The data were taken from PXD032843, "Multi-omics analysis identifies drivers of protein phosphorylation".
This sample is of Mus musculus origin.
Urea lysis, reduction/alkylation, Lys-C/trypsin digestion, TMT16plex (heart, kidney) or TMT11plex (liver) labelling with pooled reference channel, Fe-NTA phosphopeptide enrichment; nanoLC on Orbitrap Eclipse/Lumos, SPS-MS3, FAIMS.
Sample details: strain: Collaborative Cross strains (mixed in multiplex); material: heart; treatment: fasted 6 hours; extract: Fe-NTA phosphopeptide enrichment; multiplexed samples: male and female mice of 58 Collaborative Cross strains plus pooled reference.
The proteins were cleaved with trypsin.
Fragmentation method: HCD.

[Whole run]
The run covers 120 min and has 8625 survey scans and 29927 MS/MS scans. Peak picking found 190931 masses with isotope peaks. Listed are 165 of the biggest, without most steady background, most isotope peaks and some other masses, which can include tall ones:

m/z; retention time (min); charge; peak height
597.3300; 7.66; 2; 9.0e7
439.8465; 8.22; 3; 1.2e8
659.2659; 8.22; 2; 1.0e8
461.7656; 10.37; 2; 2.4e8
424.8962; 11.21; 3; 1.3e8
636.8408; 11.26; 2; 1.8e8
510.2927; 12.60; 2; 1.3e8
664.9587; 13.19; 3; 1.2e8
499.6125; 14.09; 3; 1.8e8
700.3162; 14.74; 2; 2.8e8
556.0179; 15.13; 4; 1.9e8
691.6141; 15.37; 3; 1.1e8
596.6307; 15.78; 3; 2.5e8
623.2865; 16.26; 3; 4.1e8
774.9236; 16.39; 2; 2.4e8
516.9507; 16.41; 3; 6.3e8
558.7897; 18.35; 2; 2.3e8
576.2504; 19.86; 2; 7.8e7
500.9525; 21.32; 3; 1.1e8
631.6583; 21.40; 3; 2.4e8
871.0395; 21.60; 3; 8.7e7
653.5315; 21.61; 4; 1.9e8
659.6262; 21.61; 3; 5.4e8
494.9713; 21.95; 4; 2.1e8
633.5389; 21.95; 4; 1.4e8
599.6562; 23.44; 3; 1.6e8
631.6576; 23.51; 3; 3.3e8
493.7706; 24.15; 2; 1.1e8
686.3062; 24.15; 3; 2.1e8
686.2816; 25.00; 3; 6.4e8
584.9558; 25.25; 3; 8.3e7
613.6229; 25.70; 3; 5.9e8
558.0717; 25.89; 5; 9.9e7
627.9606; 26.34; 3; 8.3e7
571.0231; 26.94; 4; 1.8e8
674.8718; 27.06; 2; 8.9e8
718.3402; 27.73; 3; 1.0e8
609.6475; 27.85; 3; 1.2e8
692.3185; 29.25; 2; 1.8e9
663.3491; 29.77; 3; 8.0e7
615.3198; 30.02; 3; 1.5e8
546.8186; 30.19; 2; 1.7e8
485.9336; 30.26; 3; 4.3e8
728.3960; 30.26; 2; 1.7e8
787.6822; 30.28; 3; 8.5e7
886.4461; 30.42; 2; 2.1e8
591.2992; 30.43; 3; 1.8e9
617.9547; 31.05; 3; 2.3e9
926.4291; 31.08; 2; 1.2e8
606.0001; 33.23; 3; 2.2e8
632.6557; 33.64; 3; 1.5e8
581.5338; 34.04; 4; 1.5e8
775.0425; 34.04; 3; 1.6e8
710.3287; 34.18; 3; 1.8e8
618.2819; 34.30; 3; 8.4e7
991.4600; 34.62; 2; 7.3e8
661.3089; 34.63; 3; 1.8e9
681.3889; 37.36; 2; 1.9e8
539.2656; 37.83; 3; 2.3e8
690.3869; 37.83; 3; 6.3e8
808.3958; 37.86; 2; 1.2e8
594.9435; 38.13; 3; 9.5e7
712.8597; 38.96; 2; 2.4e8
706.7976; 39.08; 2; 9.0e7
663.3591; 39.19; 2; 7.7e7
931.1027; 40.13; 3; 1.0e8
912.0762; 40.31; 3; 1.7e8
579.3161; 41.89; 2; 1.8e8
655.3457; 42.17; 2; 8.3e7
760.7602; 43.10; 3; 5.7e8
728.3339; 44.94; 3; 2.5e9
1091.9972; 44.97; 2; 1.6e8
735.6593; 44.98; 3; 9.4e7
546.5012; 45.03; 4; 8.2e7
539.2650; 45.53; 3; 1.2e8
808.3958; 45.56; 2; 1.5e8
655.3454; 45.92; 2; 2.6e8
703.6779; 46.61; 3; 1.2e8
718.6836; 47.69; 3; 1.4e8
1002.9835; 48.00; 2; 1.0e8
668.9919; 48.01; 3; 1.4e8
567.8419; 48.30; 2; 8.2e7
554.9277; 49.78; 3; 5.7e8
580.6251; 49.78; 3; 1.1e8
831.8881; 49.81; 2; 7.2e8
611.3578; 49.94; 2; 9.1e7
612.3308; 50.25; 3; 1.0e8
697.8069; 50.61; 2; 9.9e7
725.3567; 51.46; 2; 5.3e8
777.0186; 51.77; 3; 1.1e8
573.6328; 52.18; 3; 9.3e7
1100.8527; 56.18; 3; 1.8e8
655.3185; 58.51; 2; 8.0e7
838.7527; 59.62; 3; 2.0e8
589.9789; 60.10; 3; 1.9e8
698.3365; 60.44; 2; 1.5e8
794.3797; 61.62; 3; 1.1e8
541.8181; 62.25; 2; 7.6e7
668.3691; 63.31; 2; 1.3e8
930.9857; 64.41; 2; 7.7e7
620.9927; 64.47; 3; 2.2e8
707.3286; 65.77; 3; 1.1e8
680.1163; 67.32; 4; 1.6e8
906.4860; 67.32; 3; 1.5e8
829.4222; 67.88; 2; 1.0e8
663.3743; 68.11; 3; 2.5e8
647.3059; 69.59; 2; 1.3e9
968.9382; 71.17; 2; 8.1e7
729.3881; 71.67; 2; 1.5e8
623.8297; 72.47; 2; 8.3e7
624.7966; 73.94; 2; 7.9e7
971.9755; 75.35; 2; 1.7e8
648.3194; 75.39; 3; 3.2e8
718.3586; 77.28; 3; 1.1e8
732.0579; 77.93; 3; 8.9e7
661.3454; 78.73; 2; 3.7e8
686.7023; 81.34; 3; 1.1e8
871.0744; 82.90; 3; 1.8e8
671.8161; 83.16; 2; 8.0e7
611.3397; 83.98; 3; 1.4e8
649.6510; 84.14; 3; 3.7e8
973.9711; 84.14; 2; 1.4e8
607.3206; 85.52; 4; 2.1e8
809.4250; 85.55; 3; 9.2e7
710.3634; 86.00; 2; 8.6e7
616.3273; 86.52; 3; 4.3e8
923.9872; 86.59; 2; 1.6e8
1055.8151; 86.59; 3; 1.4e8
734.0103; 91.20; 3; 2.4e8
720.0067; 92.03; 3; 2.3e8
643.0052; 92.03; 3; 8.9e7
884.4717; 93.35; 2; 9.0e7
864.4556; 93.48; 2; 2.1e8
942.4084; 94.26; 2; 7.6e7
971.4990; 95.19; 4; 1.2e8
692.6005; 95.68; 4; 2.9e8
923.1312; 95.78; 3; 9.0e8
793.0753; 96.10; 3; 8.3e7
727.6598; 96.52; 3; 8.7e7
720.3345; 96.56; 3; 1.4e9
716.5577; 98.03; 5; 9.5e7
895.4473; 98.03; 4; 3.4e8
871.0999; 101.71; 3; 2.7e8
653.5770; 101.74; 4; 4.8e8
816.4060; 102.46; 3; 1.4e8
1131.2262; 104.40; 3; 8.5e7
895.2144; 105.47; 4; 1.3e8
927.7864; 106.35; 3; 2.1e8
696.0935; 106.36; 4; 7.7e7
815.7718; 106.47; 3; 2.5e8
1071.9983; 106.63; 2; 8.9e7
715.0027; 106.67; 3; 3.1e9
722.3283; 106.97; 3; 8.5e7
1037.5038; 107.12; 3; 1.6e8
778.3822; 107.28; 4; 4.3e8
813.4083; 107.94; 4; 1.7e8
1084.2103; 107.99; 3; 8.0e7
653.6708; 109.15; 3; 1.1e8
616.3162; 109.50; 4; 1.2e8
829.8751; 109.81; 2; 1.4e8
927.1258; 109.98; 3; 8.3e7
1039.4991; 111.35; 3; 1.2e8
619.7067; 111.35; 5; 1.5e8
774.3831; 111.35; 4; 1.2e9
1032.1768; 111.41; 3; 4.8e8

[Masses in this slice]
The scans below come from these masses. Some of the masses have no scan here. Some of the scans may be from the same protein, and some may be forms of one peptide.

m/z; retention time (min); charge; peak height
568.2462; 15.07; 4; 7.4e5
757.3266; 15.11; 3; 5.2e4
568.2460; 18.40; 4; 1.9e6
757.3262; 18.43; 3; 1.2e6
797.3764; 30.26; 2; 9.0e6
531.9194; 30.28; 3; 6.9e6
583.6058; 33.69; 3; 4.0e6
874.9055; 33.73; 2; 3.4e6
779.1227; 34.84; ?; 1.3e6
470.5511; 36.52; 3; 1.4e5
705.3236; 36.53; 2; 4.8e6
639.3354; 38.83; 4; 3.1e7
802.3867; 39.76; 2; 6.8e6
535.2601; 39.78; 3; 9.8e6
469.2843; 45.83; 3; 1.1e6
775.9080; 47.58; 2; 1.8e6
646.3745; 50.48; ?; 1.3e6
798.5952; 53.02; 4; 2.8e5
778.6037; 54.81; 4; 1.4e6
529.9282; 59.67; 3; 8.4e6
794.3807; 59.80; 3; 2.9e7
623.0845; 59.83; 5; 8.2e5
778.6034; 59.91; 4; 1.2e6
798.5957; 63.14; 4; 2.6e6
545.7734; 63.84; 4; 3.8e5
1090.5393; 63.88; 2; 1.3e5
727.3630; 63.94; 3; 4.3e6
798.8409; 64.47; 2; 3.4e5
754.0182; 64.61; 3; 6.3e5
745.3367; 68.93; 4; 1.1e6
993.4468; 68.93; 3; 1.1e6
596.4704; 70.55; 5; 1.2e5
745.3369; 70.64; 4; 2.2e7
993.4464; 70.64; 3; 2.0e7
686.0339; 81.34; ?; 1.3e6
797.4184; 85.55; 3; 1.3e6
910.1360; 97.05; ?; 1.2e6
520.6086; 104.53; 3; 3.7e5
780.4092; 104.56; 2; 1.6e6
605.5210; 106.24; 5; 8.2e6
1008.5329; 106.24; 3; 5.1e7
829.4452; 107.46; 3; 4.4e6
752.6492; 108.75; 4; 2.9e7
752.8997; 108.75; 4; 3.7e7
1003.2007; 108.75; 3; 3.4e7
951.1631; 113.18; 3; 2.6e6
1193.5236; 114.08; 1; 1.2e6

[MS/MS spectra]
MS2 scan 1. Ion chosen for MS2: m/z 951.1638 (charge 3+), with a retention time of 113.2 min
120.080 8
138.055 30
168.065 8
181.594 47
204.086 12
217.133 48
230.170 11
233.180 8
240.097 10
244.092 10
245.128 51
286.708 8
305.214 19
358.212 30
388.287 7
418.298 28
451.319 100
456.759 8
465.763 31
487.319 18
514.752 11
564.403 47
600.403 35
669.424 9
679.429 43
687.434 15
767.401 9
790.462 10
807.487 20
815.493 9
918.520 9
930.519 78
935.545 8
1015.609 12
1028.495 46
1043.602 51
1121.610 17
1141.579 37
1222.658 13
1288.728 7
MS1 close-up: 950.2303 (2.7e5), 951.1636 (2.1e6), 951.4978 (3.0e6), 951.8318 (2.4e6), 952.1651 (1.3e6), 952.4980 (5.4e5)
Fragment assignments: y1 (451.32), b6-H3PO4 (930.52), int. PF (245.13), b7-H3PO4 (1043.60), int. PF-CO (217.13), y2 (564.40), b6 (1028.50), y3 (679.43), b7 (1141.58), b3-H3PO4 (600.40), int. LPF (358.21), b1 (418.30), y4 (807.49), whole tag (305.21), b2-H3PO4 (487.32), y7 (1121.61), b4-H3PO4 (687.43), y8 (1222.66), y4-NH3 (790.46), int. QD (244.09), b4-H2O (767.40), b5-H3PO4 (815.49), F immonium (120.08), y5 (935.55)
Candidates:
1) (tmtpro)-LS(ph)LSQDLPFLMTGEQQDLK(tmtpro) | near certain, 98%

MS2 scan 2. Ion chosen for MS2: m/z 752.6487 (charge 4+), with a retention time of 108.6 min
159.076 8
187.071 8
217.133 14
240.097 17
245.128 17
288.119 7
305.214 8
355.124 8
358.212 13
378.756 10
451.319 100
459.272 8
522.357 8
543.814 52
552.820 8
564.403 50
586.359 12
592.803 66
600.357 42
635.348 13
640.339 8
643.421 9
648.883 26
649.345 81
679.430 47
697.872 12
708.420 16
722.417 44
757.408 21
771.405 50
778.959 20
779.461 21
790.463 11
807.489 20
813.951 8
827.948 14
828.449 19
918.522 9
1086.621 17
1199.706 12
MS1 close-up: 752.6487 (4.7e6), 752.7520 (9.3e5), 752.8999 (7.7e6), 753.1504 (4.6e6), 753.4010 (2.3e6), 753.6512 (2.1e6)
Against scan 1, the neutral mass is about 156.10 Da heavier. The peaks in common include scan 1's y1, y2, y3 and y4.
Fragment assignments: y1 (451.32), b8++ (649.35), b7++ (592.80), b7-H3PO4++ (543.81), y2 (564.40), b10++ (771.41), y3 (679.43), b10-H3PO4++ (722.42), b8-H3PO4++ (600.36), b9-H3PO4++ (648.88), b11-H3PO4++ iso1 (779.46), y4 (807.49), b11-H3PO4++ (778.96), b11++ iso1 (828.45), b7-H3PO4 (1086.62), int. PF (245.13), int. PF-CO (217.13), b11++ (827.95), int. LPF (358.21), b9++ (697.87), b8-H3PO4 (1199.71), y4-NH3 (790.46), b4-H3PO4++ (378.76), y5-NH3 (918.52), b3-H3PO4 (643.42), int. TG (159.08), b8-H2O++ (640.34), int. GE (187.07), y5-H2O++ (459.27), whole tag (305.21), int. TGE (288.12)
Candidates:
1) (tmtpro)-RLS(ph)LSQDLPFLMTGEQQDLK(tmtpro) | very likely, 85%
2) (tmtpro)-RLSLS(ph)QDLPFLMTGEQQDLK(tmtpro) | long shot, 15%
The fragments leave the site open.

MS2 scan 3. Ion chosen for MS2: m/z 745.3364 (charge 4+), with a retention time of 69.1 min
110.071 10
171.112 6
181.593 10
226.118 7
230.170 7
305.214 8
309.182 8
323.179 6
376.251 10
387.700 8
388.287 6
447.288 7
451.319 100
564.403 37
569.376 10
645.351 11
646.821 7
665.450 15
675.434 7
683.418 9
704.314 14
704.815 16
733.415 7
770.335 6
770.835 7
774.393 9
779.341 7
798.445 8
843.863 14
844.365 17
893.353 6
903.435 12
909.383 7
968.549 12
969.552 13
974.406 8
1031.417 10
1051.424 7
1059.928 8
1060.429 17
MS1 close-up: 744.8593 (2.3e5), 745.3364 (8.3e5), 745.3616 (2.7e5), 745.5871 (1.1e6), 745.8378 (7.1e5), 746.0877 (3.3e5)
Fragment assignments: y1 (451.32), y2 (564.40), b12-H3PO4++ iso1 (844.37), b16-H3PO4++ iso1 (1060.43), y3 (665.45), b12-H3PO4++ (843.86), b6-H3PO4 (903.44), b4-H3PO4 (645.35), b15-H3PO4++ (1031.42), b1 (376.25), H immonium (110.07), b5-H3PO4 (774.39), whole tag (305.21), b16-H3PO4++ (1059.93), b2 (447.29), b11-H3PO4++ (779.34), b13-H3PO4++ (909.38)
Candidates:
1) (tmtpro)-AAS(ph)EEEC(cam)LEDHEMEDGPTLK(tmtpro) | near certain, 99%

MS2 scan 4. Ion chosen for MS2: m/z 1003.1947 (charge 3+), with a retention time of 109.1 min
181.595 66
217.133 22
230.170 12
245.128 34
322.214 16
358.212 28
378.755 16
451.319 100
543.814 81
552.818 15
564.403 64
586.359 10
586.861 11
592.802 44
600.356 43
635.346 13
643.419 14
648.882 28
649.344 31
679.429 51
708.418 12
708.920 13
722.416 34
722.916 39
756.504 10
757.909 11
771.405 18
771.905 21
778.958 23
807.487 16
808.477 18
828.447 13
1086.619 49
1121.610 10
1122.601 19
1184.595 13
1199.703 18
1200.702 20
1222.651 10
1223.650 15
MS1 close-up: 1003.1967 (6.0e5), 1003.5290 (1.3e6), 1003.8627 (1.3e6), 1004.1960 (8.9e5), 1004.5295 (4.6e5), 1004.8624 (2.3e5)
The same neutral mass as scan 2, in a different charge state and at about the same time. The peaks in common include scan 2's b7++, b8++, b10++, y1, y2, y3 and y4.
Fragment assignments: y1 (451.32), b7-H3PO4++ (543.81), y2 (564.40), y3 (679.43), b7-H3PO4 (1086.62), b7++ (592.80), b8-H3PO4++ (600.36), b10-H3PO4++ iso1 (722.92), int. PF (245.13), b10-H3PO4++ (722.42), b8++ (649.34), int. LPF (358.21), b9-H3PO4++ (648.88), b11-H3PO4++ (778.96), int. PF-CO (217.13), b10++ iso1 (771.91), b8-H3PO4 iso1 (1200.70), b8-H3PO4 (1199.70), b10++ (771.41), b4-H3PO4++ (378.76), y4 (807.49), b3-H3PO4++ (322.21), y8 iso1 (1223.65), b3-H3PO4 (643.42), b7 (1184.60), b4-H3PO4 (756.50), y8 (1222.65), y7 (1121.61)
Candidates:
1) (tmtpro)-RLS(ph)LSQDLPFLMTGEQQDLK(tmtpro) | near certain, 99%

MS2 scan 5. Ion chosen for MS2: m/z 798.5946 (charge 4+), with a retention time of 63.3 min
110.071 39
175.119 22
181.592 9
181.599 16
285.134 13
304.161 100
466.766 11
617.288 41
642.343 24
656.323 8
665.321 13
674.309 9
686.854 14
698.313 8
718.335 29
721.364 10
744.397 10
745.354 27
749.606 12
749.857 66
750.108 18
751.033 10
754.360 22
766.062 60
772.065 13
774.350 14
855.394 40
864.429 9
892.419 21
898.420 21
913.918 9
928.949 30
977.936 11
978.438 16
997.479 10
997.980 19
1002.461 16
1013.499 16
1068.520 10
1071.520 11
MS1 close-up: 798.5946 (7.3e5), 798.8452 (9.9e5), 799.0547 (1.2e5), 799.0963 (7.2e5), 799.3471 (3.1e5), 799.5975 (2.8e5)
Fragment assignments: y2 (304.16), y5 (617.29), y7 (855.39), H immonium (110.07), y6 (718.34), y1 (175.12), y8 (1002.46), b14-H3PO4++ iso1 (978.44), b9-H3PO4++ (686.85), b14-H3PO4++ (977.94)
Candidates:
1) (tmtpro)-NLS(ph)ELEREDS(ph)TANEHFHTPTDER | toss-up, 60%
2) (tmtpro)-NLS(ph)ELEREDST(ph)ANEHFHTPTDER | long shot, 30%
The fragments leave the site open.

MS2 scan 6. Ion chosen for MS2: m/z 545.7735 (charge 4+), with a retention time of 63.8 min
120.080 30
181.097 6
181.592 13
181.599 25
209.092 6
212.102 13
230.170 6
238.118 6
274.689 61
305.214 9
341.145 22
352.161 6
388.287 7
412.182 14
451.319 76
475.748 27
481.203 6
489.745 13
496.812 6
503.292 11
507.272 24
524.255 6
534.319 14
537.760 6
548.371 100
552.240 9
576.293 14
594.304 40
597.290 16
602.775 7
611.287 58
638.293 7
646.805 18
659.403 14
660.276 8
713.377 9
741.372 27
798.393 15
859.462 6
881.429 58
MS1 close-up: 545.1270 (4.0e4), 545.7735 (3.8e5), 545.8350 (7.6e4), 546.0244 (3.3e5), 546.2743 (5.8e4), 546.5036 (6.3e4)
Fragment assignments: y2 (548.37), y1 (451.32), y2++ (274.69), b6-H3PO4 (881.43), b3 (594.30), F immonium (120.08), b4 (741.37), b2 (507.27), int. PNE (341.15), b5 (798.39), int. PNEA (412.18), b3-H2O (576.29), y3-H2O (659.40), int. PN (212.10), whole tag (305.21), a4 (713.38)
Candidates:
1) (tmtpro)-SDSFGT(ph)PNEAIEPK(tmtpro) | near certain, 99%

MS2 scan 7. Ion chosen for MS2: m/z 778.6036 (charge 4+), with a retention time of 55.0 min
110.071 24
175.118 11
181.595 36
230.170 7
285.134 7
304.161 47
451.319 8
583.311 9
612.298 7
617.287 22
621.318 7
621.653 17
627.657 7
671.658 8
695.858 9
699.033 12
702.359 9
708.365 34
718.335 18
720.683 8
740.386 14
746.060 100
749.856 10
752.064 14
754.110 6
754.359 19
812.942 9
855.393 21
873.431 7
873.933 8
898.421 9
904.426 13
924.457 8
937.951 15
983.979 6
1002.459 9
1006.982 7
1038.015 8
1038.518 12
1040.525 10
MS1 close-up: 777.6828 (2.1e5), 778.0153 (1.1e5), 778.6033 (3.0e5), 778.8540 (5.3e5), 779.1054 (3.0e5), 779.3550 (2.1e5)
Fragment assignments: y2 (304.16), H immonium (110.07), y5 (617.29), y7 (855.39), precursor-H3PO4++++ iso1 (754.36), y6 (718.34), b14-H3PO4++ (937.95), y1 (175.12), y8 (1002.46), b9++ (695.86), b13-H3PO4++ iso1 (873.93), b13-H3PO4++ (873.43), precursor-H3PO4++++ (754.11)
Candidates:
1) (tmtpro)-NLSELEREDS(ph)TANEHFHTPTDER | toss-up, 50%
2) (tmtpro)-NLSELEREDST(ph)ANEHFHTPTDER | long shot, 20%
3) (tmtpro)-NLS(ph)ELEREDSTANEHFHTPTDER | long shot, 20%
The fragments leave the site open.

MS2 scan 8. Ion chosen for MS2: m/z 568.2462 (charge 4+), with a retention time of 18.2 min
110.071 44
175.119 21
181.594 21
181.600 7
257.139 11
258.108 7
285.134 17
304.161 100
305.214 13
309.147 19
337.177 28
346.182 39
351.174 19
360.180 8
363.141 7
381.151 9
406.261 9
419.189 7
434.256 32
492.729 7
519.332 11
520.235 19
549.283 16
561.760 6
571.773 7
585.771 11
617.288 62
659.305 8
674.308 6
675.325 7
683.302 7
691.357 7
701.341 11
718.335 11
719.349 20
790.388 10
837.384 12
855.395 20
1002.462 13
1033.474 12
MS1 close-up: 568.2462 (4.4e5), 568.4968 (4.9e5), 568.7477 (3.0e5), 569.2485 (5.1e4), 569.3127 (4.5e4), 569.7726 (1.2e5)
Fragment assignments: y2 (304.16), y5 (617.29), H immonium (110.07), b1 (434.26), y1 (175.12), y7 (855.40), b4-H3PO4 (719.35), y4 (520.24), y5++ (309.15), int. HF (285.13), b2 (549.28), whole tag (305.21), y8 (1002.46), b7-H3PO4 (1033.47), y7-H2O (837.38), y6 (718.34), int. HF-CO (257.14), b8-H3PO4++ (585.77), b5-H3PO4 (790.39), int. NEH (381.15), a1 (406.26), b9-H3PO4++ (659.31), int. NEH-H2O (363.14), y3 (419.19), y8-H2O++ (492.73)
Candidates:
1) (tmtpro)-EDS(ph)TANEHFHTPTDER | likely, 65%
2) (tmtpro)-EDST(ph)ANEHFHTPTDER | long shot, 35%
The fragments leave the site open.

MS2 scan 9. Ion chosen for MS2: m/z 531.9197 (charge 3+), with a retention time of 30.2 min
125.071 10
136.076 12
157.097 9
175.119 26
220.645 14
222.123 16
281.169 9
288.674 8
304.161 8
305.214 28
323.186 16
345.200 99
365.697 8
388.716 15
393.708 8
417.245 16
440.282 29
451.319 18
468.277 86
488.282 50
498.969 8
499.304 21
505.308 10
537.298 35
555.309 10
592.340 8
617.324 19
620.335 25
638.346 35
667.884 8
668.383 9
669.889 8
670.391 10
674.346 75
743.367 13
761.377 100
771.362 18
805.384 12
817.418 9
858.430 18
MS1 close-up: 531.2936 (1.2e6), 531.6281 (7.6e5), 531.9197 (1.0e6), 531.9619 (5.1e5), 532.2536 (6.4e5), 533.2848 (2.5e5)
Fragment assignments: y7 (761.38), b1 (468.28), y6 (674.35), y4 (488.28), b3-H3PO4 (638.35), b2-H2O (537.30), a1 (440.28), whole tag (305.21), y1 (175.12), y5 (617.32), y8 (858.43), y3 (417.25), y7-H2O (743.37), Y immonium (136.08), b2 (555.31), y2 (304.16)
Candidates:
1) (tmtpro)-YST(ph)PSGEALER | very likely, 95%
2) (tmtpro)-YS(ph)TPSGEALER | long shot, 5%
The fragments leave the site open.

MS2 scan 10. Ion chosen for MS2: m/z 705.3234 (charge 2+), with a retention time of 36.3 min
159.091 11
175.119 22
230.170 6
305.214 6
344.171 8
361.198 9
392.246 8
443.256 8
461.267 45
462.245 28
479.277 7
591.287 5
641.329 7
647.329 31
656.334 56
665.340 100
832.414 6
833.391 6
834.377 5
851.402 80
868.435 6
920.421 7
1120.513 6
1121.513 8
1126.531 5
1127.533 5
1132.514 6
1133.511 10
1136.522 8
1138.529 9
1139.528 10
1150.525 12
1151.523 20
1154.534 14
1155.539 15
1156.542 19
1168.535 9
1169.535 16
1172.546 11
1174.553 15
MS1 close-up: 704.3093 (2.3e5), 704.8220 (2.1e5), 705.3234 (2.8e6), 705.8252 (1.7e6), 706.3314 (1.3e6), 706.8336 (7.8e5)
Fragment assignments: y6 (851.40), precursor-H3PO4++ (656.33), b2-H3PO4 (461.27), y3 (462.25), y1 (175.12), W immonium (159.09), y2 (361.20), b1 (392.25), y2-NH3 (344.17), y7-H3PO4 (920.42), whole tag (305.21), y6-H2O (833.39), y4 (591.29), y6-NH3 (834.38)
Candidates:
1) (tmtpro)-SS(ph)PYETWR | near certain, 99%

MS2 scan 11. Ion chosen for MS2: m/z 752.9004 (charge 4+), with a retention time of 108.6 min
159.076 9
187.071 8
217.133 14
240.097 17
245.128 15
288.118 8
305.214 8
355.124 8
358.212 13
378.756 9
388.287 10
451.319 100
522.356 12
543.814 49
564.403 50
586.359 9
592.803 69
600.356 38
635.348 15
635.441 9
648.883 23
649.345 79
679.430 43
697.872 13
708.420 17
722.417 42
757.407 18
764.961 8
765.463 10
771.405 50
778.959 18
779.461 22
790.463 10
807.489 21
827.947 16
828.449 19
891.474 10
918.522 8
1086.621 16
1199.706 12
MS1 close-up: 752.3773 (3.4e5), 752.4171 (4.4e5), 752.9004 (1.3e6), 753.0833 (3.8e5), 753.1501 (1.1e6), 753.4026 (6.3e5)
Fragment assignments: y1 (451.32), b8++ (649.35), b7++ (592.80), b10++ (771.41), y2 (564.40), b7-H3PO4++ (543.81), y3 (679.43), b10-H3PO4++ (722.42), b8-H3PO4++ (600.36), b9-H3PO4++ (648.88), b11-H3PO4++ iso1 (779.46), y4 (807.49), b11++ iso1 (828.45), b11-H3PO4++ (778.96), b7-H3PO4 (1086.62), b11++ (827.95), int. PF (245.13), int. PF-CO (217.13), int. LPF (358.21), b9++ (697.87), b8-H3PO4 (1199.71), y4-NH3 (790.46), int. TG (159.08), b4-H3PO4++ (378.76), whole tag (305.21), y5-NH3 (918.52), int. TGE (288.12), int. GE (187.07)
Candidates:
1) (tmtpro)-RLS(ph)LSQDLPFLMTGEQQDLK(tmtpro) as its M+1 isotope | likely, 80%
2) (tmtpro)-RLSLS(ph)QDLPFLMTGEQQDLK(tmtpro) as its M+1 isotope | long shot, 20%
The fragments leave the site open.

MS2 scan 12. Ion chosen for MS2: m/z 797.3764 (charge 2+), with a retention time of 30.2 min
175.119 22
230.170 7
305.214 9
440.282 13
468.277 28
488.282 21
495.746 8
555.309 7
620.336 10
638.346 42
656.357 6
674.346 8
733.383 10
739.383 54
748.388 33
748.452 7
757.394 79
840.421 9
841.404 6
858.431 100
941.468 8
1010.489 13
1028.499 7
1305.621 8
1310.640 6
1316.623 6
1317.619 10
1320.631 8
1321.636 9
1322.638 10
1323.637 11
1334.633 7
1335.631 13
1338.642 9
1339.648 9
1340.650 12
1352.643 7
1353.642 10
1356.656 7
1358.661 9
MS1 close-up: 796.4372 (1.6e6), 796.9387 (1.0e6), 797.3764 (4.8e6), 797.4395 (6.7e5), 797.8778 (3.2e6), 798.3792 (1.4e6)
The same neutral mass as scan 9, at another charge and at about the same time. The peaks in common include scan 9's b1, b2, y1, y4, y6 and y8.
Fragment assignments: y8 (858.43), b3-H3PO4 (638.35), precursor-H3PO4++ (748.39), b1 (468.28), y1 (175.12), y4 (488.28), a1 (440.28), whole tag (305.21), y8-H2O (840.42), y6 (674.35), y9-H3PO4 (941.47), b2 (555.31), y10-H3PO4 (1028.50), y8-NH3 (841.40)
Candidates:
1) (tmtpro)-YST(ph)PSGEALER | very likely, 95%

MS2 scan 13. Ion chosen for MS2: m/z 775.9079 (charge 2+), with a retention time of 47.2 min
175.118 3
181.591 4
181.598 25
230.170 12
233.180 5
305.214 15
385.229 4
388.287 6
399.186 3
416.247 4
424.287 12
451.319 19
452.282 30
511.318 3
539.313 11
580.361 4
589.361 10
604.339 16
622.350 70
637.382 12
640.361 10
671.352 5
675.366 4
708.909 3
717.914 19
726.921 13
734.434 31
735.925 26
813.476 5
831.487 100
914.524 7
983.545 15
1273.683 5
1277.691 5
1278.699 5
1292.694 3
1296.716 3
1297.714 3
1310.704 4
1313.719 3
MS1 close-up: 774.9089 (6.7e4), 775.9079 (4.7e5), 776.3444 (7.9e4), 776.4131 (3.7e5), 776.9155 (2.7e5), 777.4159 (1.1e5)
Fragment assignments: y5 (831.49), b3-H3PO4 (622.35), y4 (734.43), b1 (452.28), y1 (451.32), whole tag (305.21), precursor-H3PO4++ (726.92), a1 (424.29), y3 (637.38), b2 (539.31), y6-H3PO4 (914.52), y5-H2O (813.48), y2 (580.36), y5++ (416.25), a2 (511.32)
Candidates:
1) (tmtpro)-FST(ph)PPGEK(tmtpro) | near certain, 99%

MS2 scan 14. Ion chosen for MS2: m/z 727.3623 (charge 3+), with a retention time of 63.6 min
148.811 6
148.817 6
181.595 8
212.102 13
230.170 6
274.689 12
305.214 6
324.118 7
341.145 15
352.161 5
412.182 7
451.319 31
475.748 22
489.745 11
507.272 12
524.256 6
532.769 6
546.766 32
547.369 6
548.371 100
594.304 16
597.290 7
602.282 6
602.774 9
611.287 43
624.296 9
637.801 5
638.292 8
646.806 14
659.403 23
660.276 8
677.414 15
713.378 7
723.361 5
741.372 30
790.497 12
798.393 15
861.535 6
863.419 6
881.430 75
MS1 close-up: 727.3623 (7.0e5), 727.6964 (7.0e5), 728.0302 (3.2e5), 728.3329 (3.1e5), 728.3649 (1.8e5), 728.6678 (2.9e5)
The same neutral mass as scan 6, at another charge and at about the same time. The peaks in common include scan 6's b2, b3, b4, b5, y1, y2 and y2++.
Fragment assignments: y2 (548.37), b6-H3PO4 (881.43), y1 (451.32), b4 (741.37), y3-H2O (659.40), b3 (594.30), b5 (798.39), int. PNE (341.15), y3 (677.41), int. PN (212.10), y4 (790.50), y2++ (274.69), b2 (507.27), a4 (713.38), int. PNEA (412.18), whole tag (305.21), y5 (861.54), b4-H2O (723.36)
Candidates:
1) (tmtpro)-SDSFGT(ph)PNEAIEPK(tmtpro) | near certain, 99%

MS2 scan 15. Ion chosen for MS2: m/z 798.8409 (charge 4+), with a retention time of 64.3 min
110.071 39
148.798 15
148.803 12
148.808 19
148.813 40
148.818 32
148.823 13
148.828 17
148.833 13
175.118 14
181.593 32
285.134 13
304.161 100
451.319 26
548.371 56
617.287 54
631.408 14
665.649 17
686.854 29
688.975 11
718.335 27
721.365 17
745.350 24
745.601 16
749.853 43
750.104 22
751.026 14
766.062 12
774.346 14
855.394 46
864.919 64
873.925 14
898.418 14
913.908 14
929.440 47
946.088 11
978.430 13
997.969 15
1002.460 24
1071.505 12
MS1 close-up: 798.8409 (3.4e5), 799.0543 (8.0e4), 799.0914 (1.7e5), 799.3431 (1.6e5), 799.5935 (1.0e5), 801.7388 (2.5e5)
Fragment assignments: y2 (304.16), y5 (617.29), y7 (855.39), H immonium (110.07), b9-H3PO4++ (686.85), y6 (718.34), y8 (1002.46), y1 (175.12), precursor-H3PO4++++ (774.35), b13-H3PO4++ (913.91), b14-H3PO4++ (978.43)
Candidates:
1) (tmtpro)-NLS(ph)ELEREDST(ph)AN(deam)EHFHTPTDER | very likely, 85%
2) something unlisted | long shot, 15%

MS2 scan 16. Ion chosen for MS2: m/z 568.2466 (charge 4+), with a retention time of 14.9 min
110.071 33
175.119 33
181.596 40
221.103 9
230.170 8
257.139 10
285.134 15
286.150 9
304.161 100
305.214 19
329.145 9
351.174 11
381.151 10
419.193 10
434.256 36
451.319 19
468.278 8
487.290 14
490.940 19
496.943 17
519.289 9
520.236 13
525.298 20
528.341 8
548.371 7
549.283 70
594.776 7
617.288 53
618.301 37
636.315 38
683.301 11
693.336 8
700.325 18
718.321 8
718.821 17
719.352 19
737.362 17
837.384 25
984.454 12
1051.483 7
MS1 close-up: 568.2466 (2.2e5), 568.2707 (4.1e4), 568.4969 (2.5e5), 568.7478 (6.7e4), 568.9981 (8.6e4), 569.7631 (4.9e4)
Relative to scan 15, this peptide measures about 922.38 Da lighter. Recurring here: that scan's y1, y2 and y5.
Fragment assignments: y2 (304.16), b2 (549.28), y5 (617.29), b3 (636.32), b3-H2O (618.30), b1 (434.26), H immonium (110.07), y1 (175.12), y7-H3PO4 (837.38), whole tag (305.21), b4-H2O (719.35), y6-H3PO4 (700.33), b4 (737.36), int. HF (285.13), y4 (520.24), y8-H3PO4 (984.45), int. NEH (381.15), int. HF-CO (257.14), y2-H2O (286.15), y12-H3PO4++ (718.32), b8++ (594.78), b7 (1051.48)
Candidates:
1) (tmtpro)-EDSTANEHFHT(ph)PTDER | near certain, 99%

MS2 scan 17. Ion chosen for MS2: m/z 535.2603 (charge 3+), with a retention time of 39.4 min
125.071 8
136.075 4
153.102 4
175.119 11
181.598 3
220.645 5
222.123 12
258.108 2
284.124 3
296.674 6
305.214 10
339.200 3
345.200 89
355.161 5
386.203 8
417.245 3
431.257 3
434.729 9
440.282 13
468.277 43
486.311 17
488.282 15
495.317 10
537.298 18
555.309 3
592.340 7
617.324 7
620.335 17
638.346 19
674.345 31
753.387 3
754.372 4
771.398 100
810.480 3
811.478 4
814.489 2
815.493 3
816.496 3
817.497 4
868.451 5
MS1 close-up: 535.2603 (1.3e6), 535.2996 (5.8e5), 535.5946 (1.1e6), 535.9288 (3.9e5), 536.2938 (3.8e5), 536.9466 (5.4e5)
Fragment assignments: y7 (771.40), b1 (468.28), y6 (674.35), b3-H3PO4 (638.35), b2-H2O (537.30), y4 (488.28), a1 (440.28), y1 (175.12), whole tag (305.21), y8++ (434.73), y7++ (386.20), y5 (617.32), int. PGEA (355.16), y8 (868.45), Y immonium (136.08), y7-NH3 (754.37), y7-H2O (753.39), int. PGE (284.12), b2 (555.31), y3 (417.25), int. GEA (258.11)
Candidates:
1) (tmtpro)-YST(ph)PPGEALER | very likely, 95%

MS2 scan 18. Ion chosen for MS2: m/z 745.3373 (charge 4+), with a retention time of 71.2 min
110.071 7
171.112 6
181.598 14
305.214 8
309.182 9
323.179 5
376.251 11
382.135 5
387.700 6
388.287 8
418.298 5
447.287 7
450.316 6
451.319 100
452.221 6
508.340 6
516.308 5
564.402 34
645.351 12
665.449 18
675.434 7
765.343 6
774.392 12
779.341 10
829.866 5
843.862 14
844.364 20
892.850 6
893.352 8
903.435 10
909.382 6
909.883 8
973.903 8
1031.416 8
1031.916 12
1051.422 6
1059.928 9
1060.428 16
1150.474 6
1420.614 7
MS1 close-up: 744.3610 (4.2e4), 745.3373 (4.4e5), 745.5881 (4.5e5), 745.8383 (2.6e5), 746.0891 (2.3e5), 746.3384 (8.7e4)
Same precursor as scan 3, but 2 min later. The peaks in common include scan 3's b1, b2, y1, y2 and y3.
Fragment assignments: y1 (451.32), y2 (564.40), b12-H3PO4++ iso1 (844.36), y3 (665.45), b16-H3PO4++ iso1 (1060.43), b12-H3PO4++ (843.86), b15-H3PO4++ iso1 (1031.92), b5-H3PO4 (774.39), b4-H3PO4 (645.35), b1 (376.25), b6-H3PO4 (903.44), b11-H3PO4++ (779.34), b16-H3PO4++ (1059.93), whole tag (305.21), b14-H3PO4++ (973.90), b13-H3PO4++ iso1 (909.88), b15-H3PO4++ (1031.42), b12++ iso1 (893.35), H immonium (110.07), b2 (447.29), b10-H3PO4 (1420.61), b12++ (892.85), b13-H3PO4++ (909.38), b3-H3PO4 (516.31), int. EDH (382.14)
Candidates:
1) (tmtpro)-AAS(ph)EEEC(cam)LEDHEMEDGPTLK(tmtpro) | near certain, 99%

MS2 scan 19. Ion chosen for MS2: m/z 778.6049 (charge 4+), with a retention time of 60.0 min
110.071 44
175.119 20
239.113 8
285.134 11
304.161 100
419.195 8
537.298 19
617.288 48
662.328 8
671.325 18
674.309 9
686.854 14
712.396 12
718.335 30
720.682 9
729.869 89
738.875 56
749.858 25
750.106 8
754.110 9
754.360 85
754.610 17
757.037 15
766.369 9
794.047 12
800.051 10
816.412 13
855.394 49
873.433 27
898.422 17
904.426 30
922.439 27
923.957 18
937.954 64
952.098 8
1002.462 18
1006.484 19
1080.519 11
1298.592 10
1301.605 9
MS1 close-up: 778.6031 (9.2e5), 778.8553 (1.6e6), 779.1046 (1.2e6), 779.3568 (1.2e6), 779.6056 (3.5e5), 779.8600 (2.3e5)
Compared with scan 15, this peptide measures about 80.94 Da lighter. Recurring here: that scan's y1, y2, y5, y6, y7 and y8.
Fragment assignments: y2 (304.16), b14-H3PO4++ (937.95), y7 (855.39), y5 (617.29), H immonium (110.07), y6 (718.34), b13-H3PO4++ (873.43), y1 (175.12), b15-H3PO4++ (1006.48), y8 (1002.46), b9-H3PO4++ (686.85), b12-H3PO4++ (816.41), int. HF (285.13), precursor-H3PO4++++ (754.11), int. HT (239.11)
Candidates:
1) (tmtpro)-NLS(ph)ELEREDSTANEHFHTPTDER | near certain, 98%

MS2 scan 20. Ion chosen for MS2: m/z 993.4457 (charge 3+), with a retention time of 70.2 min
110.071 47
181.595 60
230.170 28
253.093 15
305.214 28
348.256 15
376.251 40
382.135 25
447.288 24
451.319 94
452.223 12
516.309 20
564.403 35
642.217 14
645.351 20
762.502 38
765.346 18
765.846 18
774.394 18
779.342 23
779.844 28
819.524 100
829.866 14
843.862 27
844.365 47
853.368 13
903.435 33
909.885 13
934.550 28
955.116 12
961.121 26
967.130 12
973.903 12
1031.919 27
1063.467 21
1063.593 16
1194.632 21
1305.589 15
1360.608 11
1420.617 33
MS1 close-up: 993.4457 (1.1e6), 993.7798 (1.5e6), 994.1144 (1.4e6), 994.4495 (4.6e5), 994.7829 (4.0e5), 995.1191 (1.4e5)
Same neutral mass as scan 3, at another charge. Shared peaks include scan 3's b1, b2, y1 and y2.
Fragment assignments: y5 (819.52), y1 (451.32), H immonium (110.07), b12-H3PO4++ iso1 (844.37), b1 (376.25), y4 (762.50), y2 (564.40), b6-H3PO4 (903.44), b10-H3PO4 (1420.62), y6 (934.55), whole tag (305.21), b11-H3PO4++ iso1 (779.84), b12-H3PO4++ (843.86), int. EDH (382.14), b2 (447.29), b11-H3PO4++ (779.34), y8 (1194.63), b7-H3PO4 (1063.47), b3-H3PO4 (516.31), b4-H3PO4 (645.35), b5-H3PO4 (774.39), y7 (1063.59), int. DH (253.09), b9-H3PO4 (1305.59), a1 (348.26), b14-H3PO4++ (973.90)
Candidates:
1) (tmtpro)-AAS(ph)EEEC(cam)LEDHEMEDGPTLK(tmtpro) | near certain, 99%

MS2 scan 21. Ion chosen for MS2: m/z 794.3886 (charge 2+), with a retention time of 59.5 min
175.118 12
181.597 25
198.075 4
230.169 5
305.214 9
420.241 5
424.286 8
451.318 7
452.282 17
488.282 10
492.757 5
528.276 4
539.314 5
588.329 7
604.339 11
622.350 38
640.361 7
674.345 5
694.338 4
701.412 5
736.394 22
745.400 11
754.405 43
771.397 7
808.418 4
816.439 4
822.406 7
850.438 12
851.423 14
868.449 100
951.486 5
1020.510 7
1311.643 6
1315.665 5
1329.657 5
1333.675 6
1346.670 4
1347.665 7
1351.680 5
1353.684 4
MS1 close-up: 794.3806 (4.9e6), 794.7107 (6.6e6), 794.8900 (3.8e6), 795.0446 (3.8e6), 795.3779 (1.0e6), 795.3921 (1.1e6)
Fragment assignments: y8 (868.45), b3-H3PO4 (622.35), b1 (452.28), y8-NH3 (851.42), y8-H2O (850.44), y1 (175.12), precursor-H3PO4++ (745.40), y4 (488.28), whole tag (305.21), a1 (424.29), y7 (771.40), y9-H3PO4 (951.49), b2 (539.31), y6 (674.35)
Candidates:
1) (tmtpro)-FST(ph)PPGEALER | near certain, 99%

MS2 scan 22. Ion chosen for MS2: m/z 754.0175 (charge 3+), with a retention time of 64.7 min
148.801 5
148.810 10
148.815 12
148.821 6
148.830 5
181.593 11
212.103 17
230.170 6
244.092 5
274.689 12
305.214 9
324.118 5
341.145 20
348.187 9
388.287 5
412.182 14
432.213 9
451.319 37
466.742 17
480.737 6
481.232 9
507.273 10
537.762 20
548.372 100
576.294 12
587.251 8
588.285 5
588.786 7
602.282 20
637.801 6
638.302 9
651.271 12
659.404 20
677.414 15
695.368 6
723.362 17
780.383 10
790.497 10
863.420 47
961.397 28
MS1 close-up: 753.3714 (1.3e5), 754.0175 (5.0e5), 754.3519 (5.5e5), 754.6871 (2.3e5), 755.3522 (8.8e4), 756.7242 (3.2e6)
Compared with scan 14, the neutral mass is about 79.97 Da heavier. The peaks in common include that scan's b2, y1, y2, y2++, y3 and y4.
Fragment assignments: y2 (548.37), y1 (451.32), b6-H3PO4 (961.40), int. PNE (341.15), y3-H2O (659.40), b4-H3PO4 (723.36), int. PN (212.10), y3 (677.41), int. PNEA (412.18), y2++ (274.69), b3-H3PO4 (576.29), b2 (507.27), b5-H3PO4 (780.38), y4 (790.50), whole tag (305.21), int. NE (244.09)
Candidates:
1) (tmtpro)-SDS(ph)FGT(ph)PNEAIEPK(tmtpro) | near certain, 98%

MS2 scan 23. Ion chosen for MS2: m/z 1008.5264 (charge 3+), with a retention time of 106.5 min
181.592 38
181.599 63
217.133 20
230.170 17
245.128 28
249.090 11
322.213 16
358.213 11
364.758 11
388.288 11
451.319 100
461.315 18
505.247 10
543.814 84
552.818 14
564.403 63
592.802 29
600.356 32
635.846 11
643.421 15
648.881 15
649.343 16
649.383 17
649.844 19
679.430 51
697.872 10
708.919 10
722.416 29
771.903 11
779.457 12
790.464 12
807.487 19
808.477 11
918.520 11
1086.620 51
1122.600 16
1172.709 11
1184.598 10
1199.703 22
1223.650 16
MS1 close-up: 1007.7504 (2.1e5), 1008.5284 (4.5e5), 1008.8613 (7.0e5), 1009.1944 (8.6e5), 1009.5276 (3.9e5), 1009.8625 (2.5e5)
Relative to scan 2, this peptide measures about 15.99 Da heavier. Recurring here: scan 2's b7++, b8++, b9++, y1, y2, y3 and y4.
Fragment assignments: y1 (451.32), b7-H3PO4++ (543.81), y2 (564.40), y3 (679.43), b7-H3PO4 (1086.62), b8-H3PO4++ (600.36), b7++ (592.80), b10-H3PO4++ (722.42), int. PF (245.13), b8-H3PO4 (1199.70), int. PF-CO (217.13), b8++ iso1 (649.84), y4 (807.49), b1 (461.32), b9-H3PO4++ iso1 (649.38), b3-H3PO4++ (322.21), b8++ (649.34), b3-H3PO4 (643.42), b9-H3PO4++ (648.88), y4-NH3 (790.46), int. LPF (358.21), int. M(ox)T (249.09), y5-NH3 (918.52), int. PFLM(ox) (505.25), b9++ (697.87), b7 (1184.60)
Candidates:
1) (tmtpro)-RLS(ph)LSQDLPFLM(ox)TGEQQDLK(tmtpro) | very likely, 95%

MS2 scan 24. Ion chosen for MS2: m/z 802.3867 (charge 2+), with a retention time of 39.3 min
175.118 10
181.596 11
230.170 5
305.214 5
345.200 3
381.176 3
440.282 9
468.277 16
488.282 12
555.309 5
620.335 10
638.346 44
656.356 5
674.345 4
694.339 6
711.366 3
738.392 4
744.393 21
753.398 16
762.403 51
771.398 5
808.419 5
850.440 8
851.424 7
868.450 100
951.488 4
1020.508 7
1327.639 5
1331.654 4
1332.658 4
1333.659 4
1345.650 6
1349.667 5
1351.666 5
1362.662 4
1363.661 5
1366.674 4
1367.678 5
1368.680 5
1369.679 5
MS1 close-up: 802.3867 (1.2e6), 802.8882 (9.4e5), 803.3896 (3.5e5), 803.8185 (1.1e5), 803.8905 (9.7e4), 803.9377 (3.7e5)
The same neutral mass as scan 17, in a different charge state and at about the same time. Shared peaks include scan 17's b1, b2, y1, y4, y6, y7 and y8.
Fragment assignments: y8 (868.45), b3-H3PO4 (638.35), precursor-H3PO4++ (753.40), b1 (468.28), y4 (488.28), y1 (175.12), a1 (440.28), y8-H2O (850.44), y8-NH3 (851.42), b2 (555.31), whole tag (305.21), y7 (771.40), y9-H3PO4 (951.49), y6 (674.35), int. PPGE (381.18)
Candidates:
1) (tmtpro)-YST(ph)PPGEALER | near certain, 99%

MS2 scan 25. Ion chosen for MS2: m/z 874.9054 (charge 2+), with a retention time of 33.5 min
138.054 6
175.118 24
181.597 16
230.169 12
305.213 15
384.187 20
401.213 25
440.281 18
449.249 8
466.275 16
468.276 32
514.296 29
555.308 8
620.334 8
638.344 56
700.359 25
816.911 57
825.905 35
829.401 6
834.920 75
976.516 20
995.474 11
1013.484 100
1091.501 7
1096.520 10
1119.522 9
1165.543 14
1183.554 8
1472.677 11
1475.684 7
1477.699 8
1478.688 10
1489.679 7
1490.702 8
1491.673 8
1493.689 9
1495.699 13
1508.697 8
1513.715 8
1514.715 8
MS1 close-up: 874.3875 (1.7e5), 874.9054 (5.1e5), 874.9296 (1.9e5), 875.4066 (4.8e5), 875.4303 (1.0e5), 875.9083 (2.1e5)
Fragment assignments: y9 (1013.48), b3-H3PO4 (638.34), b1 (468.28), y4 (514.30), y6 (700.36), y3 (401.21), y1 (175.12), y3-NH3 (384.19), a1 (440.28), whole tag (305.21), y9-H2O (995.47), y10-H3PO4 (1096.52), y11-H3PO4 (1183.55), b2 (555.31), y7 (829.40)
Candidates:
1) (tmtpro)-YST(ph)PSEGEIPER | near certain, 98%

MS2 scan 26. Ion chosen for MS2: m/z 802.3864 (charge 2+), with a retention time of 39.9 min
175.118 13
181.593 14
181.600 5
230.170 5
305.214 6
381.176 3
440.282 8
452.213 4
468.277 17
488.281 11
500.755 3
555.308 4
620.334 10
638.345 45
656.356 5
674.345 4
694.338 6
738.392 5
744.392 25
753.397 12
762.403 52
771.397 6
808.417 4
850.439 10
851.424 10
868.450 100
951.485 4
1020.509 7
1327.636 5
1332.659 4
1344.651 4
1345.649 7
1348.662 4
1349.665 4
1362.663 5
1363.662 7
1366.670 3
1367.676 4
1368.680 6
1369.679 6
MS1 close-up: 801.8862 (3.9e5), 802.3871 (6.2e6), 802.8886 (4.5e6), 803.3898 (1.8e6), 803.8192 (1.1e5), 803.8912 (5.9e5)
Same precursor as scan 24. Recurring here: that scan's b1, b2, y1, y4, y6, y7 and y8.
Fragment assignments: y8 (868.45), b3-H3PO4 (638.35), b1 (468.28), y1 (175.12), precursor-H3PO4++ (753.40), y4 (488.28), y8-H2O (850.44), y8-NH3 (851.42), a1 (440.28), y7 (771.40), whole tag (305.21), y9-H3PO4 (951.49), b2 (555.31), y6 (674.35), int. PPGEA (452.21), int. PPGE (381.18)
Candidates:
1) (tmtpro)-YST(ph)PPGEALER | near certain, 99%

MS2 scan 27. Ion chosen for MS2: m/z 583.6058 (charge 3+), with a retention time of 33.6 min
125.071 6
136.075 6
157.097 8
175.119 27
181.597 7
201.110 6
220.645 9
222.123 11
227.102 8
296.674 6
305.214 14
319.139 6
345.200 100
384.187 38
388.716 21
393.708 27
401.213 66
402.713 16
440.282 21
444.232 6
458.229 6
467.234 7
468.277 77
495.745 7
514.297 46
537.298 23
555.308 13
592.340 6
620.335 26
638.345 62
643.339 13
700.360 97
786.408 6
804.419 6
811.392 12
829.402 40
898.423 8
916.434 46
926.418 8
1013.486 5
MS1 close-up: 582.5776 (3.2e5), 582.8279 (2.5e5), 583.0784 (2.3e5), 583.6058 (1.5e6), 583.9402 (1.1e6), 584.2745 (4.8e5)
The same neutral mass as scan 25, in a different charge state and at about the same time. Recurring here: that scan's b1, b2, y1, y3, y4, y6, y7 and y9.
Fragment assignments: y6 (700.36), b1 (468.28), y3 (401.21), b3-H3PO4 (638.35), y8 (916.43), y4 (514.30), y7 (829.40), y3-NH3 (384.19), y1 (175.12), b2-H2O (537.30), a1 (440.28), whole tag (305.21), y5 (643.34), b2 (555.31), y7-H2O (811.39), int. PE (227.10), y8-H2O (898.42), y3++ (201.11), Y immonium (136.08), y9 (1013.49)
Candidates:
1) (tmtpro)-YST(ph)PSEGEIPER | very likely, 95%

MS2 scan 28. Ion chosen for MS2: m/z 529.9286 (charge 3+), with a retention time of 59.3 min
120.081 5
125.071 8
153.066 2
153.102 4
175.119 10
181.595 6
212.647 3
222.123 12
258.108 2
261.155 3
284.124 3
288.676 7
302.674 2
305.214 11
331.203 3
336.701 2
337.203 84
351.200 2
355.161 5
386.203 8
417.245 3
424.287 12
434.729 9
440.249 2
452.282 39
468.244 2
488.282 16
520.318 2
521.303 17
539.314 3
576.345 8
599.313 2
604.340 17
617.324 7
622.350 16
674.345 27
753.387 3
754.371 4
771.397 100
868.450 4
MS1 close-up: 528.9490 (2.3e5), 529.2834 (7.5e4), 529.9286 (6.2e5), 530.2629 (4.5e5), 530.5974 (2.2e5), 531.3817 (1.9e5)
Same neutral mass as scan 21, at another charge and at about the same time. Recurring here: scan 21's b1, b2, y1, y4, y6, y7 and y8.
Fragment assignments: y7 (771.40), b1 (452.28), y6 (674.35), b2-H2O (521.30), b3-H3PO4 (622.35), y4 (488.28), a1 (424.29), whole tag (305.21), y1 (175.12), y8++ (434.73), y7++ (386.20), y5 (617.32), F immonium (120.08), int. PGEA (355.16), y8 (868.45), y7-NH3 (754.37), int. PGE (284.12), b2 (539.31), y7-H2O (753.39), y3 (417.25), y5-H2O (599.31), int. PGEAL (468.24), int. GEA (258.11)
Candidates:
1) (tmtpro)-FST(ph)PPGEALER | very likely, 90%
2) (tmtpro)-FS(ph)TPPGEALER | long shot, 10%
The fragments leave the site open.

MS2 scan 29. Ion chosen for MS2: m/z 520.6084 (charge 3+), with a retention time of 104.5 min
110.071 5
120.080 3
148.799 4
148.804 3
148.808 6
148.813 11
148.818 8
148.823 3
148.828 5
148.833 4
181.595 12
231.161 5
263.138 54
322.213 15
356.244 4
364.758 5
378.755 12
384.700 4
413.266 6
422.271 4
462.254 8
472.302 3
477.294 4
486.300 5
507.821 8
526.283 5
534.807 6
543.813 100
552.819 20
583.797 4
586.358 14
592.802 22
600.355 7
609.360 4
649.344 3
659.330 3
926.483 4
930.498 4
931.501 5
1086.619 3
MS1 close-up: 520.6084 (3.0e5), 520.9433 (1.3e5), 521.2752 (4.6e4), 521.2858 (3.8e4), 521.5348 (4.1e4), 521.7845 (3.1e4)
Fragment assignments: b7-H3PO4++ (543.81), y2 (263.14), b7++ (592.80), b3-H3PO4++ (322.21), b4-H3PO4++ (378.76), b5-H2O++ (462.25), b8-H3PO4++ (600.36), b6-H2O++ (526.28), b1++ (231.16), b6-H3PO4++ (486.30), b7-H2O++ (583.80), b5-H3PO4++ (422.27), F immonium (120.08), b7-H3PO4 (1086.62), b8++ (649.34)
Candidates:
1) (tmtpro)-RLS(ph)LSQDLPF | near certain, 98%

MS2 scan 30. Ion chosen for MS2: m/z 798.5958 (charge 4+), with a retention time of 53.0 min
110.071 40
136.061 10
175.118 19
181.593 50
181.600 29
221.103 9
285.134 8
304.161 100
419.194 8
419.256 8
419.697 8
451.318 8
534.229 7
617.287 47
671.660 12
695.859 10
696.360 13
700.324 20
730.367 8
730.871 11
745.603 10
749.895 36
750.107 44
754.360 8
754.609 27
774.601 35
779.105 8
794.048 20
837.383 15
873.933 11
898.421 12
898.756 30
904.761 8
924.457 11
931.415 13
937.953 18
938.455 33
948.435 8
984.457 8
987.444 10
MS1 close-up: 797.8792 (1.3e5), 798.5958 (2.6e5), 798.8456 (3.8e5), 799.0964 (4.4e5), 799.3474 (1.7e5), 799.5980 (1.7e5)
Fragment assignments: y2 (304.16), y5 (617.29), H immonium (110.07), b14-H3PO4++ iso1 (938.46), y6-H3PO4 (700.32), y1 (175.12), b14-H3PO4++ (937.95), y7-H3PO4 (837.38), b10-H3PO4++ iso1 (730.87), b10-H3PO4++ (730.37), y8-H3PO4 (984.46), b1 (419.26)
Candidates:
1) (tmtpro)-NLS(ph)ELEREDSTANEHFHT(ph)PTDER | toss-up, 40%
2) (tmtpro)-NLSELEREDS(ph)TANEHFHT(ph)PTDER | toss-up, 40%
3) (tmtpro)-NLSELEREDST(ph)ANEHFHT(ph)PTDER | long shot, 5%
The fragments leave the site open.

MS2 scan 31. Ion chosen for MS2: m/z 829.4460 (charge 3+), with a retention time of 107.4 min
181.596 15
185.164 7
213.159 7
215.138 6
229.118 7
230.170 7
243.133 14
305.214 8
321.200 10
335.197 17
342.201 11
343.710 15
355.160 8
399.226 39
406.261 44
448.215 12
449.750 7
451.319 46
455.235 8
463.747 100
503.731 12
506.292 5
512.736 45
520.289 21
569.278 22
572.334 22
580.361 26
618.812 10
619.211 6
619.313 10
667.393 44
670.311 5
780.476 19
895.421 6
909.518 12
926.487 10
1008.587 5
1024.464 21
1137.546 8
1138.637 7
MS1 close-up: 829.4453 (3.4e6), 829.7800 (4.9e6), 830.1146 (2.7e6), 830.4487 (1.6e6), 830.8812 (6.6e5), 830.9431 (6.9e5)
Fragment assignments: y1 (451.32), b1 (406.26), y3 (667.39), y2 (580.36), b3-H3PO4 (572.33), b6 (1024.46), y4 (780.48), y5 (909.52), int. EIV (342.20), b6-H3PO4 (926.49), whole tag (305.21), int. PQE (355.16), b7 (1137.55), b8-H3PO4 (1138.64), b5 (895.42), int. PS(ph)PQE (619.21), b3 (670.31), y6 (1008.59)
Candidates:
1) (tmtpro)-TPS(ph)PQEIVLEVELSEK(tmtpro) | near certain, 98%

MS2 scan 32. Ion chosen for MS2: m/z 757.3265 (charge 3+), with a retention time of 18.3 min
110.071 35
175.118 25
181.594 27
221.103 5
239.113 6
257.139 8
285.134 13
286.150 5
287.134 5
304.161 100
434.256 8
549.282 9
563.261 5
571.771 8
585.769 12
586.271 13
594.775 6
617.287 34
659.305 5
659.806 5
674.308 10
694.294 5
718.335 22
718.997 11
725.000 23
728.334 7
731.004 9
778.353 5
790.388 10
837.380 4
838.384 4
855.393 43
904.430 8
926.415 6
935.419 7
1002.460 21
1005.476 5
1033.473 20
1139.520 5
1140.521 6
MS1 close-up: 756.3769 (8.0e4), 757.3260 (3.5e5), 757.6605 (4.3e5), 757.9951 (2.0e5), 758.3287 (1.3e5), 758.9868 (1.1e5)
Same neutral mass as scan 16, at another charge, but 3 min later. A modification may sit on another residue here, which would move the fragments between the two sites. Recurring here: that scan's b1, b2, y1, y2 and y5.
Fragment assignments: y2 (304.16), y7 (855.39), H immonium (110.07), y5 (617.29), y1 (175.12), y6 (718.34), y8 (1002.46), b7-H3PO4 (1033.47), b8-H3PO4++ iso1 (586.27), int. HF (285.13), b8-H3PO4++ (585.77), b5-H3PO4 (790.39), b2 (549.28), b6-H3PO4 (904.43), int. HF-CO (257.14), b1 (434.26), int. HT (239.11), y9 iso1 (1140.52), int. HT-H2O (221.10), b11-H3PO4++ (778.35), y2-H2O (286.15), b9-H3PO4++ iso1 (659.81), b9-H3PO4++ (659.31), y2-NH3 (287.13), y9 (1139.52), y7-H2O iso1 (838.38), y7-H2O (837.38)
Candidates:
1) (tmtpro)-EDS(ph)TANEHFHTPTDER | likely, 75%
2) (tmtpro)-EDST(ph)ANEHFHTPTDER | long shot, 25%
The fragments leave the site open.

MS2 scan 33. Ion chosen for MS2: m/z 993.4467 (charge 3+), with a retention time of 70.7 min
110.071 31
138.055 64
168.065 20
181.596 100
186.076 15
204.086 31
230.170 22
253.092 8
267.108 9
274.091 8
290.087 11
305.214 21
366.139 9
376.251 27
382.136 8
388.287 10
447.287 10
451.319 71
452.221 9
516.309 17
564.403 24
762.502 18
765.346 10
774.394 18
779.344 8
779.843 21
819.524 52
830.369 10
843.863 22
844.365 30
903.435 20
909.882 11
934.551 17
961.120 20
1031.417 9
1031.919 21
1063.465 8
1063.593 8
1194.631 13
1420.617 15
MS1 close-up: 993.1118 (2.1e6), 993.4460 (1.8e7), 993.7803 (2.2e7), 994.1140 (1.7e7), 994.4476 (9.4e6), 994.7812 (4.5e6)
The same neutral mass as scan 3, at another charge, but 2 min later. Shared peaks include that scan's b1, b2, y1 and y2.
Fragment assignments: y1 (451.32), y5 (819.52), H immonium (110.07), b12-H3PO4++ iso1 (844.37), b1 (376.25), y2 (564.40), b12-H3PO4++ (843.86), whole tag (305.21), b15-H3PO4++ iso1 (1031.92), b6-H3PO4 (903.44), y4 (762.50), b5-H3PO4 (774.39), b3-H3PO4 (516.31), y6 (934.55), b10-H3PO4 (1420.62), y8 (1194.63), b2 (447.29), int. HE (267.11), b15-H3PO4++ (1031.42), b11-H3PO4++ (779.34), y7 (1063.59), int. DH (253.09), int. EDH (382.14), b7-H3PO4 (1063.47)
Candidates:
1) (tmtpro)-AAS(ph)EEEC(cam)LEDHEMEDGPTLK(tmtpro) | near certain, 99%

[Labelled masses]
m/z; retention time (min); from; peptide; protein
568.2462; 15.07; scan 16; (tmtpro)-EDSTANEHFHT(ph)PTDER; Ttn (or a close relative)
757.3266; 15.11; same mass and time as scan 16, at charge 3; (tmtpro)-EDSTANEHFHT(ph)PTDER; Ttn (or a close relative)
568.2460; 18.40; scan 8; (tmtpro)-EDS(ph)TANEHFHTPTDER (site uncertain); Ttn (or a close relative)
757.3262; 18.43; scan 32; (tmtpro)-EDS(ph)TANEHFHTPTDER (site uncertain); Ttn (or a close relative)
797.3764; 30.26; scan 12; (tmtpro)-YST(ph)PSGEALER; Ttn
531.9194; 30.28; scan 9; (tmtpro)-YST(ph)PSGEALER (site uncertain); Ttn
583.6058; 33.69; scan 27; (tmtpro)-YST(ph)PSEGEIPER; Ttn
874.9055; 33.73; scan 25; (tmtpro)-YST(ph)PSEGEIPER; Ttn
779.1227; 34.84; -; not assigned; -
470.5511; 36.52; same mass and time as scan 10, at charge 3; (tmtpro)-SS(ph)PYETWR; Ttn (or a close relative)
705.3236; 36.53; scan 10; (tmtpro)-SS(ph)PYETWR; Ttn (or a close relative)
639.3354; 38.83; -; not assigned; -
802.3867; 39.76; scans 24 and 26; (tmtpro)-YST(ph)PPGEALER; Ttn (or a close relative)
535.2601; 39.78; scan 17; (tmtpro)-YST(ph)PPGEALER; Ttn (or a close relative)
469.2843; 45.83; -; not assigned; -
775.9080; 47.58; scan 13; (tmtpro)-FST(ph)PPGEK(tmtpro); Ttn (or a close relative)
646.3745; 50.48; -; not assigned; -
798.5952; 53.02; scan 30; (tmtpro)-NLS(ph)ELEREDSTANEHFHT(ph)PTDER (site uncertain); Ttn (or a close relative)
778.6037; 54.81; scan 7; (tmtpro)-NLSELEREDS(ph)TANEHFHTPTDER (site uncertain); Ttn (or a close relative)
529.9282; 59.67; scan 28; (tmtpro)-FST(ph)PPGEALER (site uncertain); Ttn
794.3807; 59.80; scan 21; (tmtpro)-FST(ph)PPGEALER; Ttn
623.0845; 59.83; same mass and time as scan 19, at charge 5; (tmtpro)-NLS(ph)ELEREDSTANEHFHTPTDER; Ttn (or a close relative)
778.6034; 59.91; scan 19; (tmtpro)-NLS(ph)ELEREDSTANEHFHTPTDER; Ttn (or a close relative)
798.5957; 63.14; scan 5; (tmtpro)-NLS(ph)ELEREDS(ph)TANEHFHTPTDER (site uncertain); Ttn (or a close relative)
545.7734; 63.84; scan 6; (tmtpro)-SDSFGT(ph)PNEAIEPK(tmtpro); Ttn (or a close relative)
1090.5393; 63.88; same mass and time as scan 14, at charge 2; (tmtpro)-SDSFGT(ph)PNEAIEPK(tmtpro); Ttn (or a close relative)
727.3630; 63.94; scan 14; (tmtpro)-SDSFGT(ph)PNEAIEPK(tmtpro); Ttn (or a close relative)
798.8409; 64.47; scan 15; (tmtpro)-NLS(ph)ELEREDST(ph)AN(deam)EHFHTPTDER; Ttn (or a close relative)
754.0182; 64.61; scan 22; (tmtpro)-SDS(ph)FGT(ph)PNEAIEPK(tmtpro); Ttn (or a close relative)
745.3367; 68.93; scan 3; (tmtpro)-AAS(ph)EEEC(cam)LEDHEMEDGPTLK(tmtpro); Ttn
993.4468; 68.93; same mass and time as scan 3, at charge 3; (tmtpro)-AAS(ph)EEEC(cam)LEDHEMEDGPTLK(tmtpro); Ttn
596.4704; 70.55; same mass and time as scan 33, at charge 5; (tmtpro)-AAS(ph)EEEC(cam)LEDHEMEDGPTLK(tmtpro); Ttn
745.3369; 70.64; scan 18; (tmtpro)-AAS(ph)EEEC(cam)LEDHEMEDGPTLK(tmtpro); Ttn
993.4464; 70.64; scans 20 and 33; (tmtpro)-AAS(ph)EEEC(cam)LEDHEMEDGPTLK(tmtpro); Ttn
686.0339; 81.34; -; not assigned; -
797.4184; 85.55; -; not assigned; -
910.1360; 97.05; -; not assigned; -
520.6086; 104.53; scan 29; (tmtpro)-RLS(ph)LSQDLPF; Ttn
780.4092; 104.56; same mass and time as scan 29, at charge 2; (tmtpro)-RLS(ph)LSQDLPF; Ttn
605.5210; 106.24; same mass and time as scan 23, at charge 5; (tmtpro)-RLS(ph)LSQDLPFLM(ox)TGEQQDLK(tmtpro); Ttn
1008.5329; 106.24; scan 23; (tmtpro)-RLS(ph)LSQDLPFLM(ox)TGEQQDLK(tmtpro); Ttn
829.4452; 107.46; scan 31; (tmtpro)-TPS(ph)PQEIVLEVELSEK(tmtpro); Ttn (or a close relative)
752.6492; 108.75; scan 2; (tmtpro)-RLS(ph)LSQDLPFLMTGEQQDLK(tmtpro) (site uncertain); Ttn
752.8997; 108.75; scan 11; (tmtpro)-RLS(ph)LSQDLPFLMTGEQQDLK(tmtpro) as its M+1 isotope (site uncertain); Ttn
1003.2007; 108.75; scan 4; (tmtpro)-RLS(ph)LSQDLPFLMTGEQQDLK(tmtpro); Ttn
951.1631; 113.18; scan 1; (tmtpro)-LS(ph)LSQDLPFLMTGEQQDLK(tmtpro); Ttn
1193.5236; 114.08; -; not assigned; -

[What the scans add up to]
- Scans 1, 2, 3, 4, 5, 6, 7, 8, 9, 10, 11, 12, 13, 14, 15, 16, 17, 18, 19, 20, 21, 22, 23, 24, 25, 26, 27, 28, 29, 30, 31, 32 and 33: 14 peptides of Isoform 3 of Titin (Ttn, A2ASS6-3). These scans cover residues 4670-4689, 4718-4737, 4921-4954, 4977-4987, 5010-5017, 5037-5081 and 5208-5223 of its 5508 residues. 7 of the peptides could also come from a close relative.